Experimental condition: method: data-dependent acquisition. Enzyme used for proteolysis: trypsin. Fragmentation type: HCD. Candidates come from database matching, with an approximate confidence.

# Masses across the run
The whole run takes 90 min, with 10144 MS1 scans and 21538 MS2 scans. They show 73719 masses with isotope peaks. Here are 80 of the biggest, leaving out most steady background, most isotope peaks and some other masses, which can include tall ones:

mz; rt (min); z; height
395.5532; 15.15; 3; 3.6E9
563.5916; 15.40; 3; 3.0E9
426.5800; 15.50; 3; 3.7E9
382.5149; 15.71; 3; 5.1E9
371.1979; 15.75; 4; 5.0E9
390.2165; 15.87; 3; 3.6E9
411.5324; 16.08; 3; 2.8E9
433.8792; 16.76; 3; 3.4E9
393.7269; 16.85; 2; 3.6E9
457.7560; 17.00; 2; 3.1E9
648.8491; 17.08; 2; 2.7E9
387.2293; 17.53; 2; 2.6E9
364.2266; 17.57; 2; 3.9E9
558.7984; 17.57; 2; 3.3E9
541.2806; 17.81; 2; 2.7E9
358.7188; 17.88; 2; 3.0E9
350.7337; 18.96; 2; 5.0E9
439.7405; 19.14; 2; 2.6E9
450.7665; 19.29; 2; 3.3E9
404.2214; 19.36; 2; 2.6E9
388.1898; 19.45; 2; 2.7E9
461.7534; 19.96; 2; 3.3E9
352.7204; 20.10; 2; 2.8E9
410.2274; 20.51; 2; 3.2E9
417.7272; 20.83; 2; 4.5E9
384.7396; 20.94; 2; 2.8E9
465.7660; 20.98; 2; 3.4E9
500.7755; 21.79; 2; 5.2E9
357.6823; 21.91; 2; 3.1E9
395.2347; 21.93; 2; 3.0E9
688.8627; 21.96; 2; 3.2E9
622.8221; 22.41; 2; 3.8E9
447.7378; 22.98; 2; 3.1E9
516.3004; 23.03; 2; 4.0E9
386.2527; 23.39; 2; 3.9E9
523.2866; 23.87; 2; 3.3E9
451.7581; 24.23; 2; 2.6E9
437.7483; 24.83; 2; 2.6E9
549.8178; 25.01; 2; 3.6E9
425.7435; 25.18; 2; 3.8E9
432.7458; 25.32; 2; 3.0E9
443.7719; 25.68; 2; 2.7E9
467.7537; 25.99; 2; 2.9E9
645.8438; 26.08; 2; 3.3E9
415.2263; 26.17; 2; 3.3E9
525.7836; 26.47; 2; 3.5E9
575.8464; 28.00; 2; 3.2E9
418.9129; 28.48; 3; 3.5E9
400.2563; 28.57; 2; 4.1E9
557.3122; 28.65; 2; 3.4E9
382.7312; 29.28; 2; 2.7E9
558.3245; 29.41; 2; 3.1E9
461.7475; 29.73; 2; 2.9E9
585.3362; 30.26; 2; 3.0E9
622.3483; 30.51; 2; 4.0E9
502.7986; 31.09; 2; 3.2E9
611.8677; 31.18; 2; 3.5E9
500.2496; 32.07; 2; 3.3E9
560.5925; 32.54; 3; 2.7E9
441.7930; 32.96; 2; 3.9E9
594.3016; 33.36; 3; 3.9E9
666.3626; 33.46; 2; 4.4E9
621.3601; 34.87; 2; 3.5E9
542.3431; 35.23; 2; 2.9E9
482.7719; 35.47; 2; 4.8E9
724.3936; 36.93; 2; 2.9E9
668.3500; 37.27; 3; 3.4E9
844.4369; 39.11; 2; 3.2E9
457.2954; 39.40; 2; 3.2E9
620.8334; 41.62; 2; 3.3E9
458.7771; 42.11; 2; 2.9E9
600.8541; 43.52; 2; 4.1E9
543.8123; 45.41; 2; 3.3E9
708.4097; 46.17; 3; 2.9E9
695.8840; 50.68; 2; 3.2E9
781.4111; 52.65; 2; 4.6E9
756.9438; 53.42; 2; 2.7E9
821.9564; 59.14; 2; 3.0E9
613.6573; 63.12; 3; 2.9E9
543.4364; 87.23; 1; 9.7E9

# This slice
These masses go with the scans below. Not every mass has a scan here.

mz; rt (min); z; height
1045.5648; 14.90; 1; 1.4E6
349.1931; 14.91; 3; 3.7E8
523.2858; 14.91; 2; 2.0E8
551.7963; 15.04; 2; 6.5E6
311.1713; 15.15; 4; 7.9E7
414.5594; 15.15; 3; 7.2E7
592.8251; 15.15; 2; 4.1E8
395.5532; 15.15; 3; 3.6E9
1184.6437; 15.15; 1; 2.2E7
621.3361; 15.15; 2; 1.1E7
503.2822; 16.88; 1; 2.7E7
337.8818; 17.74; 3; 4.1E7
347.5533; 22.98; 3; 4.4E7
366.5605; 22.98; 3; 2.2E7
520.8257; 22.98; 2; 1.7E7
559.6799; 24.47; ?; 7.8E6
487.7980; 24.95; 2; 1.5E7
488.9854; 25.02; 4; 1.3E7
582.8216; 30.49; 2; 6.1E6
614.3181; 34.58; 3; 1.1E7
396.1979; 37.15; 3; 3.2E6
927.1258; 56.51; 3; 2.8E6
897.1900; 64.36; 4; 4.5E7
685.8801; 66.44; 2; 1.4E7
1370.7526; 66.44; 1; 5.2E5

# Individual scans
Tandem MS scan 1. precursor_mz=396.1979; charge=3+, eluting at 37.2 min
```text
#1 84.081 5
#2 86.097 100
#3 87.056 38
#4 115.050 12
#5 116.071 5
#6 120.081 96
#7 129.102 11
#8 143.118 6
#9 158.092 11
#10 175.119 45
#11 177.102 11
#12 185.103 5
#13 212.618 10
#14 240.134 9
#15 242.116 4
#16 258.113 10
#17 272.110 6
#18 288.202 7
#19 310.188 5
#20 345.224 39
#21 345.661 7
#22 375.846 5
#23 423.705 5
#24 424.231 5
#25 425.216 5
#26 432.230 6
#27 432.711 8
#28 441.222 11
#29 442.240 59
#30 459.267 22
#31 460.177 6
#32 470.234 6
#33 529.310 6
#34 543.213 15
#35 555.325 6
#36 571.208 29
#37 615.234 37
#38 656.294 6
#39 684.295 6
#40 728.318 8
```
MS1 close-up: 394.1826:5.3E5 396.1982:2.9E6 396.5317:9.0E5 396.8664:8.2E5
Peptide call: GGFTVELNGIR + an aluminium ion in place of three protons (+23.958 Da) (site open), 90%
Marked peaks: 175.119: y1, 288.202: y2, 345.224: y3, 459.267: y4, 115.050: b2, 615.234: b6, 728.318: b7, 158.092: y1-17, 442.240: y4-17, 555.325: y5-17, 87.056: a2, 86.097: Imm-L/I, 120.081: Imm-F

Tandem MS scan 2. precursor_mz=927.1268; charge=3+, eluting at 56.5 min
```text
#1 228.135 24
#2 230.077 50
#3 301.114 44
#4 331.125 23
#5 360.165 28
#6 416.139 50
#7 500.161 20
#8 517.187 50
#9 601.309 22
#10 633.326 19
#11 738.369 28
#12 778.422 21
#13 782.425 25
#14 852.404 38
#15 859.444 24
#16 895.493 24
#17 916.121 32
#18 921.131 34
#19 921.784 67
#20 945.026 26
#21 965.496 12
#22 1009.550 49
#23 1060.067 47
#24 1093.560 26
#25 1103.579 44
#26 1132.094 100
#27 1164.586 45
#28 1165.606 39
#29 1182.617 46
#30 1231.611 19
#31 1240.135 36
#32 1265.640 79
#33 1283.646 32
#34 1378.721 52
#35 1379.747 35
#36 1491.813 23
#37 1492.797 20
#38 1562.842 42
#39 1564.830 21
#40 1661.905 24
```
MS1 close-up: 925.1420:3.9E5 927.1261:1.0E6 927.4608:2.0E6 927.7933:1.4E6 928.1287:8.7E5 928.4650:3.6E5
Peptide call: DANDTGSTEVQVALLTAQINHLQGHF, 98%
Marked peaks: 360.165: y3, 601.309: y5, 738.369: y6, 852.404: y7, 965.496: y8, 1093.560: y9, 1164.586: y10, 1265.640: y11, 633.326: y11^2, 1378.721: y12, 1491.813: y13, 1562.842: y14, 1661.905: y15, 895.493: y16^2, 945.026: y17^2, 1009.550: y18^2, 1060.067: y19^2, 1103.579: y20^2, 1132.094: y21^2, 1182.617: y22^2, 1240.135: y23^2, 301.114: b3, 416.139: b4, 517.187: b5, 1231.611: y23-17^2, 500.161: b5-17, 921.131: precursor-18^3, 228.135: VQ internal, 230.077: ND internal, 331.125: NDT internal

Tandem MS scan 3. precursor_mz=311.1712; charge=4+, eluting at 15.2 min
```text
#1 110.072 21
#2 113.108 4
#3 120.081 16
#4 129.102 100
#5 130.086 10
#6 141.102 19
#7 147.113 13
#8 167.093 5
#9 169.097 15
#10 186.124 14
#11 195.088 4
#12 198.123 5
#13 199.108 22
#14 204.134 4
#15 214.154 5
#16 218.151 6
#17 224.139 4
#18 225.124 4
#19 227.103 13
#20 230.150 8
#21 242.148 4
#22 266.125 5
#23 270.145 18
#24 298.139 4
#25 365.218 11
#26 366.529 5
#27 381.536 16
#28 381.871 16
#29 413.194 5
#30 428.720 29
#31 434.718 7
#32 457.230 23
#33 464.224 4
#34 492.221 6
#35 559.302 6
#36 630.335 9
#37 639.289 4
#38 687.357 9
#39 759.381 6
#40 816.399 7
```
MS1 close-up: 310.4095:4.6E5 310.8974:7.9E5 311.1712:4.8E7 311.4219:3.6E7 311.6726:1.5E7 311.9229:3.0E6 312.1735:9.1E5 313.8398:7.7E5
Peptide call: [+57.0215]-VTKPEAGHFAK, 55%; or VTK[+57.0215]PEAGHFAK, 10%; or VTKPEAGH[+57.0215]FAK, 5%
Same sequence; the site is what is uncertain.
Marked peaks (best match): 147.113: y1, 218.151: y2, 365.218: y3, 559.302: y5, 630.335: y6, 759.381: y7, 428.720: y8^2, 242.148: b4^2, 130.086: y1-17, 129.102: a1, 230.150: a2, 167.093: GH-28 internal, 195.088: GH internal, 199.108: PE-28 internal, 227.103: PE internal, 266.125: AGH internal, 298.139: PEA internal, 413.194: AGHF internal, 492.221: PEAGH internal, 639.289: PEAGHF internal, 110.072: Imm-H, 120.081: Imm-F

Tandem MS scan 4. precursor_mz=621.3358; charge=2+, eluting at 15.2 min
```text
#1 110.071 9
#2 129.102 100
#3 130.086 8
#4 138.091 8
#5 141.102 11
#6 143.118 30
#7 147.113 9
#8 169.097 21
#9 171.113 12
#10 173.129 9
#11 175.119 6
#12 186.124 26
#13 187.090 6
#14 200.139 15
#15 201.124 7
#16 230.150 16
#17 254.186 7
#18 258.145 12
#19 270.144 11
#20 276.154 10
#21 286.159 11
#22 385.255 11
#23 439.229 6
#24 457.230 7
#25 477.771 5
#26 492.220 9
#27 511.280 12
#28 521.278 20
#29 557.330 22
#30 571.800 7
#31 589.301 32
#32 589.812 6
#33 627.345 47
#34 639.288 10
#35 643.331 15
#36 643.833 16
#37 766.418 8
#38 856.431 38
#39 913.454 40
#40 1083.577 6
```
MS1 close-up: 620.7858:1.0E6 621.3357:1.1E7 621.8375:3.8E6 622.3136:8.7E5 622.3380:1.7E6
Peptide call: VTKPEAGH[+57.0215]FAK, 50%; or VTKPE[+57.0215]AGHFAK, 20%
Same sequence; the site is what is uncertain.
Marked peaks (best match): 147.113: y1, 913.454: y8, 457.230: y8^2, 521.278: y9^2, 571.800: y10^2, 201.124: b2, 439.229: b8^2, 129.102: y1-18, 130.086: y1-17, 200.139: y2-18, 173.129: a2, 110.071: Imm-H

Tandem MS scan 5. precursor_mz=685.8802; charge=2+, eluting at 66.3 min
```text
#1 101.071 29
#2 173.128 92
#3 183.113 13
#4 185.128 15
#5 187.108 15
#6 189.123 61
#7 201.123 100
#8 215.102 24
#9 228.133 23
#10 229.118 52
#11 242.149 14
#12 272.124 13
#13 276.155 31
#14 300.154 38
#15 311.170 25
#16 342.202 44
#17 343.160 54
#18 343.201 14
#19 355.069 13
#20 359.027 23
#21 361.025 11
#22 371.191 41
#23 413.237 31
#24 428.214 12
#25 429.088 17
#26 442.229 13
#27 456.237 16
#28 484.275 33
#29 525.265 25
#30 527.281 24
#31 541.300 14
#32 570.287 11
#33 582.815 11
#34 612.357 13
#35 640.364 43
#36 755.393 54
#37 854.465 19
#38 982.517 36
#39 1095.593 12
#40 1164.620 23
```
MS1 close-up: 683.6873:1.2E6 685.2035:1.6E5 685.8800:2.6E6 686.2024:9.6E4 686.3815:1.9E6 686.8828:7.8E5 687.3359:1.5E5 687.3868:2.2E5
Peptide call: LDLAAGVDVQISLG, 99%
Marked peaks: 189.123: y2, 276.155: y3, 229.118: b2, 342.202: b3, 413.237: b4, 484.275: b5, 541.300: b6, 640.364: b7, 755.393: b8, 854.465: b9, 982.517: b10, 1095.593: b11, 1164.620: b12-18, 201.123: a2, 185.128: LA internal, 187.108: VD-28 internal, 215.102: VD internal, 228.133: VQ internal, 242.149: QI internal, 272.124: GVD internal, 300.154: DLA internal, 343.160: DVQ internal, 371.191: DLAA internal, 442.229: VDVQ internal, 101.071: Imm-Q

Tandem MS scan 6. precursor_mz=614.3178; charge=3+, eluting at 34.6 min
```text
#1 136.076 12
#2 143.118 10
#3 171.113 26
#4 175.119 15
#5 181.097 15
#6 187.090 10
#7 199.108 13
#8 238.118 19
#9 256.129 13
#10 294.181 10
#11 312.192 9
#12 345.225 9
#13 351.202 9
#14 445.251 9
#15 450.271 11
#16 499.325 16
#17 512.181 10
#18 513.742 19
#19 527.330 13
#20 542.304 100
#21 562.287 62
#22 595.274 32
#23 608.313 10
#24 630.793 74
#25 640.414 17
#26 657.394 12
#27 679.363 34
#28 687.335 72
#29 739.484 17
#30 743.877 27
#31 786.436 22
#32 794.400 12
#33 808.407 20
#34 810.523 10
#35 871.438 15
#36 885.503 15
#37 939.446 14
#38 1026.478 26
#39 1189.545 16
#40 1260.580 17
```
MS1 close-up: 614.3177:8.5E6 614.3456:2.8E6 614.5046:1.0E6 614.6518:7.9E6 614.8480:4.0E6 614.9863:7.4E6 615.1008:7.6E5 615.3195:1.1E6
Peptide call: VGPTLIAYSMEHPGAAAR, 99%
Marked peaks: 175.119: y1, 445.251: y5, 542.304: y6, 679.363: y7, 808.407: y8, 939.446: y9, 1026.478: y10, 513.742: y10^2, 1189.545: y11, 595.274: y11^2, 1260.580: y12, 630.793: y12^2, 687.335: y13^2, 743.877: y14^2, 794.400: y15^2, 562.287: y16^3, 871.438: y17^2, 450.271: b5-18, 608.313: precursor-18^3, 171.113: PT-28 internal, 181.097: PT-18 internal, 199.108: PT internal, 238.118: GPT-18 internal, 256.129: GPT internal, 294.181: PTL-18 internal, 312.192: PTL internal, 136.076: Imm-Y

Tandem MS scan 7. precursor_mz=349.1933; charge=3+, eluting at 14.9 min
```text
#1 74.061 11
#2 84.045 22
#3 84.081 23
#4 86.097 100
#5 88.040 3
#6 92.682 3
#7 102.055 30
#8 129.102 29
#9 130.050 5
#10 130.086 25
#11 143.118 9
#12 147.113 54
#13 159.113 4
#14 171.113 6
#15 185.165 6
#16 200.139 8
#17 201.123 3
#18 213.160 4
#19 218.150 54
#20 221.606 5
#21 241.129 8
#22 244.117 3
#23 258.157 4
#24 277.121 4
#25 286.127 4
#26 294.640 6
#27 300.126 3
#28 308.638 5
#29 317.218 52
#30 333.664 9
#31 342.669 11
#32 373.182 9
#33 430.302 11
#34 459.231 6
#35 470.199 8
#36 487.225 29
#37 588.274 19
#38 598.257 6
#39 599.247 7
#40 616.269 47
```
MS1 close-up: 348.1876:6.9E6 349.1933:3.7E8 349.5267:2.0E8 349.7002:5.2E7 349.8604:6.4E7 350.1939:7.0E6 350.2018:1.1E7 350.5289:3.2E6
Peptide call: TRDNEIVAK, 99%
Marked peaks: 147.113: y1, 74.061: y1^2, 218.150: y2, 317.218: y3, 159.113: y3^2, 430.302: y4, 258.157: b2, 373.182: b3, 487.225: b4, 244.117: b4^2, 616.269: b5, 308.638: b5^2, 129.102: y1-18, 130.086: y1-17, 200.139: y2-18, 201.123: y2-17, 241.129: b2-17, 470.199: b4-17, 598.257: b5-18, 599.247: b5-17, 300.126: b5-17^2, 459.231: a4, 588.274: a5, 143.118: VA-28 internal, 171.113: VA internal, 185.165: IV-28 internal, 213.160: IV internal, 84.045: Imm-E-18, 84.081: Imm-K-17, 86.097: Imm-L/I, 88.040: Imm-D, 102.055: Imm-E

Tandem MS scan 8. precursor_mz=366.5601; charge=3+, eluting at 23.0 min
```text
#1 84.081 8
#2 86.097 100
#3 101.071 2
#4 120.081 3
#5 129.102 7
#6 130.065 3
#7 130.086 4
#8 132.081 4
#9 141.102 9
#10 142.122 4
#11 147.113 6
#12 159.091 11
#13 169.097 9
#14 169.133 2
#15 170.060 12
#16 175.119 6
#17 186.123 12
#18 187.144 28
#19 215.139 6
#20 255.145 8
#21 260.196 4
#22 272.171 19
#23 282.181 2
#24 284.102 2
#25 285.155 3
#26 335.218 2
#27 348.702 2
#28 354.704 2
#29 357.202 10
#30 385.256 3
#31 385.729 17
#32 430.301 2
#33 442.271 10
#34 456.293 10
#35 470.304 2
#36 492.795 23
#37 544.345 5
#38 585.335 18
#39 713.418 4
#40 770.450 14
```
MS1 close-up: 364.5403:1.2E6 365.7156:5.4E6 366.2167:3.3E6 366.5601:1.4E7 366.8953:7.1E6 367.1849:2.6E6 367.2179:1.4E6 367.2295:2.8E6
Peptide call: ITIK[+57.0215]EAIPR, 75%
Marked peaks: 175.119: y1, 272.171: y2, 385.256: y3, 456.293: y4, 585.335: y5, 770.450: y6, 385.729: y6^2, 442.271: y7^2, 492.795: y8^2, 215.139: b2, 713.418: b6, 255.145: y2-17, 348.702: b6-17^2, 187.144: a2, 282.181: AIP internal, 86.097: Imm-L/I

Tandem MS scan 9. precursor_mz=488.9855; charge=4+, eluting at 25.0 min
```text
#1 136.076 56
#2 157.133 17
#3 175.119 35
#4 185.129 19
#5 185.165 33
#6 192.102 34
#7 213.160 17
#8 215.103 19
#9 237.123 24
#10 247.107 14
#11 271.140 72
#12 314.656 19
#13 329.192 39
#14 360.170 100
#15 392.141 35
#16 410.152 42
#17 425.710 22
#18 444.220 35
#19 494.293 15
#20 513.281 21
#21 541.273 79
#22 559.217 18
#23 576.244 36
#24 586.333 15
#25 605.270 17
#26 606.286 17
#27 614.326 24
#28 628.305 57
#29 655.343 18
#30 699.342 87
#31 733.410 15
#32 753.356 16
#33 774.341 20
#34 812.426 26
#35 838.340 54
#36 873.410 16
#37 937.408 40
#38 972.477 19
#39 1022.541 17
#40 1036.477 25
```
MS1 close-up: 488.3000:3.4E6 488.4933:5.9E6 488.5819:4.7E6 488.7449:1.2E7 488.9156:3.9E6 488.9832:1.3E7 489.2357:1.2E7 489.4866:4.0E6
Peptide call: none found

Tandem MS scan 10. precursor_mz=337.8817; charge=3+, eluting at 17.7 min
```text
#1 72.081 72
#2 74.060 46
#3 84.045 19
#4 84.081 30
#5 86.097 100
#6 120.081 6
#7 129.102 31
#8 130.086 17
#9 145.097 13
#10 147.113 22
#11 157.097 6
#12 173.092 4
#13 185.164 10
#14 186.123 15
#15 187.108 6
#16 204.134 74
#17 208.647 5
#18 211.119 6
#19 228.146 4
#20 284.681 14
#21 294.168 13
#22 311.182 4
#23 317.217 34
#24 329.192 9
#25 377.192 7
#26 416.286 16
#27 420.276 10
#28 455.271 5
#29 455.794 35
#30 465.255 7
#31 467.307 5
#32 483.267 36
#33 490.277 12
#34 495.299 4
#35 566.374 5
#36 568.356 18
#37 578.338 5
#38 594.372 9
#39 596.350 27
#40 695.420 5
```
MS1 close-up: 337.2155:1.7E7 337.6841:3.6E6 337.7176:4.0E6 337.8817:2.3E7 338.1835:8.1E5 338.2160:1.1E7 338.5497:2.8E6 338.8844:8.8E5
Peptide call: TARPGIVIGK, 99%
Marked peaks: 147.113: y1, 74.060: y1^2, 204.134: y2, 317.217: y3, 416.286: y4, 208.647: y4^2, 420.276: y8^2, 455.794: y9^2, 173.092: b2, 329.192: b3, 483.267: b5, 596.350: b6, 695.420: b7, 129.102: y1-18, 130.086: y1-17, 186.123: y2-18, 187.108: y2-17, 311.182: b3-18, 465.255: b5-18, 578.338: b6-18, 145.097: a2, 455.271: a5, 568.356: a6, 228.146: AR internal, 72.081: Imm-V, 84.081: Imm-K-17, 86.097: Imm-L/I

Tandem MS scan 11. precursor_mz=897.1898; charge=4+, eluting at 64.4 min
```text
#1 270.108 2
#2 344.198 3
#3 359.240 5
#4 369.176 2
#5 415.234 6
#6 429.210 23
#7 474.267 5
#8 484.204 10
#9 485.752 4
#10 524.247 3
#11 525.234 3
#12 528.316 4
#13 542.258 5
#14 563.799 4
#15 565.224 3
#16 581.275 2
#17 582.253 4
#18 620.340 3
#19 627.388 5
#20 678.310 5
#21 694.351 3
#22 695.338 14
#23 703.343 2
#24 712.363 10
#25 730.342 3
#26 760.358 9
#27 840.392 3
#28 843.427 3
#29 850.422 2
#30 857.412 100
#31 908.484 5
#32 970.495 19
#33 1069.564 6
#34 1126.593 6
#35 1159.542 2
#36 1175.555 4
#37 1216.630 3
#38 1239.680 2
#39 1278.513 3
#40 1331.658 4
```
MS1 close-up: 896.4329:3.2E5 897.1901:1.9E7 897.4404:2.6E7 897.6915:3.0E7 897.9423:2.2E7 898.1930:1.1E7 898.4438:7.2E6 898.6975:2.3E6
Peptide call: EANNLGIPVFAIVDTN[+0.9840]SNPDGVDYVIPGNDDAIR, 45%; or EANNLGIPVFAIVDTNSN[+0.9840]PDGVDYVIPGNDDAIR, 40%
Marked peaks (best match): 359.240: y3, 474.267: y4, 703.343: y6, 760.358: y7, 857.412: y8, 429.210: y8^2, 970.495: y9, 485.752: y9^2, 1069.564: y10, 542.258: b5, 712.363: b7, 908.484: b9, 1126.593: b11, 1239.680: b12, 840.392: y8-17, 524.247: b5-18, 525.234: b5-17, 582.253: b6-17, 694.351: b7-18, 695.338: b7-17, 270.108: PDG internal, 344.198: PVF internal, 369.176: PDGV internal, 415.234: PVFA internal, 484.204: PDGVD internal, 528.316: PVFAI internal, 627.388: PVFAIV internal

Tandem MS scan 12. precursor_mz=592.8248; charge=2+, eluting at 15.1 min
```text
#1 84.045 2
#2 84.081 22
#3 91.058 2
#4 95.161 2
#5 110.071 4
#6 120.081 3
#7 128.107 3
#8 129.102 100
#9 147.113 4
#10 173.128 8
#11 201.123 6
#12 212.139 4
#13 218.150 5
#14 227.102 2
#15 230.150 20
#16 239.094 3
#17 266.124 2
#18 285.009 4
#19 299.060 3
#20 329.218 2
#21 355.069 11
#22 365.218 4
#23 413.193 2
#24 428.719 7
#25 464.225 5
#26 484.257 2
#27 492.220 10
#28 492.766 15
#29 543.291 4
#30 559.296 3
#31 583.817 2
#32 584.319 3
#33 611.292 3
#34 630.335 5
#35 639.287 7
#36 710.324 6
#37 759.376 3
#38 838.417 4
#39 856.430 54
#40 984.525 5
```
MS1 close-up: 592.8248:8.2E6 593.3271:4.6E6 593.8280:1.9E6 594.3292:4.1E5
Peptide call: VTKPEAGHFAK, 99%
Marked peaks: 147.113: y1, 218.150: y2, 365.218: y3, 559.296: y5, 630.335: y6, 759.376: y7, 856.430: y8, 428.719: y8^2, 984.525: y9, 492.766: y9^2, 543.291: y10^2, 201.123: b2, 329.218: b3, 484.257: b9^2, 129.102: y1-18, 838.417: y8-18, 173.128: a2, 583.817: precursor-18^2, 266.124: AGH internal, 413.193: AGHF internal, 492.220: PEAGH internal, 639.287: PEAGHF internal, 84.045: Imm-E-18, 84.081: Imm-K-17, 110.071: Imm-H, 120.081: Imm-F, 584.319: precursor-18^2 13C

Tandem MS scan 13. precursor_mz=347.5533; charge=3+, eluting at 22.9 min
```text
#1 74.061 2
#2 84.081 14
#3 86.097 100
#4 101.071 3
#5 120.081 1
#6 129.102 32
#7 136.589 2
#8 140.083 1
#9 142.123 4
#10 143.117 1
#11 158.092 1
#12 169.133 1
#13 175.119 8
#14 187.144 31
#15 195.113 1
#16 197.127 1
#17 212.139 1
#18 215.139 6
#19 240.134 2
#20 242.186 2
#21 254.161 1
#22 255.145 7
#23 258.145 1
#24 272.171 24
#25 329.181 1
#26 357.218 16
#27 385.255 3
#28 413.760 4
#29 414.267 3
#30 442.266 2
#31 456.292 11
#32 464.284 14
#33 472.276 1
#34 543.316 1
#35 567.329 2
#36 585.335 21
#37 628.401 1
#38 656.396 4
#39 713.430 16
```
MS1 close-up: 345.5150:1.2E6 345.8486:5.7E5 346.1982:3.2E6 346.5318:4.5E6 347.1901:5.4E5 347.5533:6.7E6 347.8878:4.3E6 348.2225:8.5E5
Peptide call: ITIKEAIPR, 99%
Marked peaks: 175.119: y1, 272.171: y2, 136.589: y2^2, 385.255: y3, 456.292: y4, 585.335: y5, 713.430: y6, 357.218: y6^2, 413.760: y7^2, 464.284: y8^2, 215.139: b2, 656.396: b6, 158.092: y1-17, 254.161: y2-18, 255.145: y2-17, 567.329: y5-18, 197.127: b2-18, 187.144: a2, 628.401: a6, 240.134: KE-18 internal, 242.186: IK internal, 258.145: KE internal, 329.181: KEA internal, 442.266: IKEA internal, 472.276: TIKE internal, 74.061: Imm-T, 84.081: Imm-K-17, 86.097: Imm-L/I

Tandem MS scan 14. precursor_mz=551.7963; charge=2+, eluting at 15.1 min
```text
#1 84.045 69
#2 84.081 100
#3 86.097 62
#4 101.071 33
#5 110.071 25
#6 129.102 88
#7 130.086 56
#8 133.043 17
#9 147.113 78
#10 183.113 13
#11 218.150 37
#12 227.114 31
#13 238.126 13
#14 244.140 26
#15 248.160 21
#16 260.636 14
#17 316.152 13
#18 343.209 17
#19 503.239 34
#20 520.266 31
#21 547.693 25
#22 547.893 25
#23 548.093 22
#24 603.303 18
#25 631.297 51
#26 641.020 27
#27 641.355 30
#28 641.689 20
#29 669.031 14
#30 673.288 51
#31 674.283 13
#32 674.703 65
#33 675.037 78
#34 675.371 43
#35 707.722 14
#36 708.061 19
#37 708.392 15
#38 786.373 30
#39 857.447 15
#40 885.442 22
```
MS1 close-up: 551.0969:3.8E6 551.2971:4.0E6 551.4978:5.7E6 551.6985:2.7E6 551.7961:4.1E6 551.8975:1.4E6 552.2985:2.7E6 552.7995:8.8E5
Peptide call: [+57.0215]-TRDNEIVAK, 25%; or TRDNE[+57.0215]IVAK, 25%; or TRD[+57.0215]NEIVAK, 20%
Same sequence; the site is what is uncertain.
Marked peaks (best match): 147.113: y1, 218.150: y2, 673.288: b5, 786.373: b6, 885.442: b7, 129.102: y1-18, 130.086: y1-17, 857.447: a7, 84.045: Imm-E-18, 84.081: Imm-K-17, 86.097: Imm-L/I

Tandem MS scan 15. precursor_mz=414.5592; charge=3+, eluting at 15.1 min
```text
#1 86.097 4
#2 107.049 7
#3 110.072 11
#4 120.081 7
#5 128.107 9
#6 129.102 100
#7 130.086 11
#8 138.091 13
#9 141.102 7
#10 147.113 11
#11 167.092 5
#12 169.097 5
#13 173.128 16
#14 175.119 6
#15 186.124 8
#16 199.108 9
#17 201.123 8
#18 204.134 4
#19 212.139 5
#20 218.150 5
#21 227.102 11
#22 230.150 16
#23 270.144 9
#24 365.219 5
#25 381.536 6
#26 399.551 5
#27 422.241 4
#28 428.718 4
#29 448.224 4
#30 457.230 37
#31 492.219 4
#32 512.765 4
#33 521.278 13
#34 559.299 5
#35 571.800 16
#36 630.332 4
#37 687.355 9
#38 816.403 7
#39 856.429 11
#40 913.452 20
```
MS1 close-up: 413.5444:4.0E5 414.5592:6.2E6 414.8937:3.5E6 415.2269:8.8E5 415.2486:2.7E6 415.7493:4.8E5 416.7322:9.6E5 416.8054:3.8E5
Peptide call: VTKPEAGH[+57.0215]FAK, 50%; or VTKPE[+57.0215]AGHFAK, 25%
Same sequence; the site is what is uncertain.
Marked peaks (best match): 147.113: y1, 218.150: y2, 365.219: y3, 559.299: y4, 687.355: y6, 816.403: y7, 913.452: y8, 457.230: y8^2, 521.278: y9^2, 571.800: y10^2, 381.536: y10^3, 201.123: b2, 512.765: b9^2, 129.102: y1-18, 130.086: y1-17, 448.224: y8-18^2, 173.128: a2, 199.108: PE-28 internal, 212.139: TK-18 internal, 227.102: PE internal, 230.150: TK internal, 110.072: Imm-H, 120.081: Imm-F

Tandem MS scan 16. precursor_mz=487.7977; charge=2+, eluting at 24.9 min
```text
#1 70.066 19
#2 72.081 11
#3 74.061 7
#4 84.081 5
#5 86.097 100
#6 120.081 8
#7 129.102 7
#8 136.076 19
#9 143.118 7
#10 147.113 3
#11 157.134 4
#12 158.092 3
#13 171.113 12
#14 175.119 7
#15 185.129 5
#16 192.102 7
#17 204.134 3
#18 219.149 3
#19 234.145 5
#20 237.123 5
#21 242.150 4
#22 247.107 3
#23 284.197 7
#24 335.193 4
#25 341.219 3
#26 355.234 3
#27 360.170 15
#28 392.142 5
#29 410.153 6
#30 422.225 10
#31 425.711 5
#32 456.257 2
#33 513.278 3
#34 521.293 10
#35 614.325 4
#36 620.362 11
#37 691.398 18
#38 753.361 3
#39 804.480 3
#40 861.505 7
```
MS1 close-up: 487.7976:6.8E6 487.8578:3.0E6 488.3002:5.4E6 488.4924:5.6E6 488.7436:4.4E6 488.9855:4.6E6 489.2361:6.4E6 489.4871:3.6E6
Peptide call: LGIAVVSTSK, 99%
Marked peaks: 147.113: y1, 234.145: y2, 335.193: y3, 422.225: y4, 521.293: y5, 620.362: y6, 691.398: y7, 804.480: y8, 861.505: y9, 171.113: b2, 284.197: b3, 355.234: b4, 129.102: y1-18, 143.118: a2, 157.134: IA-28 internal, 185.129: IA internal, 242.150: GIA internal, 341.219: GIAV internal, 72.081: Imm-V, 74.061: Imm-T, 84.081: Imm-K-17, 86.097: Imm-L/I

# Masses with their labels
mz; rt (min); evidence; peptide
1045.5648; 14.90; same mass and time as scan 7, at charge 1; TRDNEIVAK
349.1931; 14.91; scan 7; TRDNEIVAK
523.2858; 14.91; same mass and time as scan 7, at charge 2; TRDNEIVAK
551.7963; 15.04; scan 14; [+57.0215]-TRDNEIVAK (only a guess)
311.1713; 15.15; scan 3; [+57.0215]-VTKPEAGHFAK (uncertain)
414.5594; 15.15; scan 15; VTKPEAGH[+57.0215]FAK (only a guess)
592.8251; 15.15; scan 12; VTKPEAGHFAK
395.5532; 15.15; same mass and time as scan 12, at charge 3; VTKPEAGHFAK
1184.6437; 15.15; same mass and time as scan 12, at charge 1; VTKPEAGHFAK
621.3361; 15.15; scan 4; VTKPEAGH[+57.0215]FAK (only a guess)
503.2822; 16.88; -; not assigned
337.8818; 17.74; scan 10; TARPGIVIGK
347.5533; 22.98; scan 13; ITIKEAIPR
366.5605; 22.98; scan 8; ITIK[+57.0215]EAIPR (uncertain)
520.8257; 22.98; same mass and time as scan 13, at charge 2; ITIKEAIPR
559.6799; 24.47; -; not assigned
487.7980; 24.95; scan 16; LGIAVVSTSK
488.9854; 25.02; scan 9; not assigned
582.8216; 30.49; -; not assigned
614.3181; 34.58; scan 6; VGPTLIAYSMEHPGAAAR
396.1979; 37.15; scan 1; GGFTVELNGIR and an aluminium ion in place of three protons (+23.958 Da), position not fixed by the fragments
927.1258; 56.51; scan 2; DANDTGSTEVQVALLTAQINHLQGHF
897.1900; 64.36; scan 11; EANNLGIPVFAIVDTN[+0.9840]SNPDGVDYVIPGNDDAIR (uncertain)
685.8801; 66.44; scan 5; LDLAAGVDVQISLG
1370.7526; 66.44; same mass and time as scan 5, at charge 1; LDLAAGVDVQISLG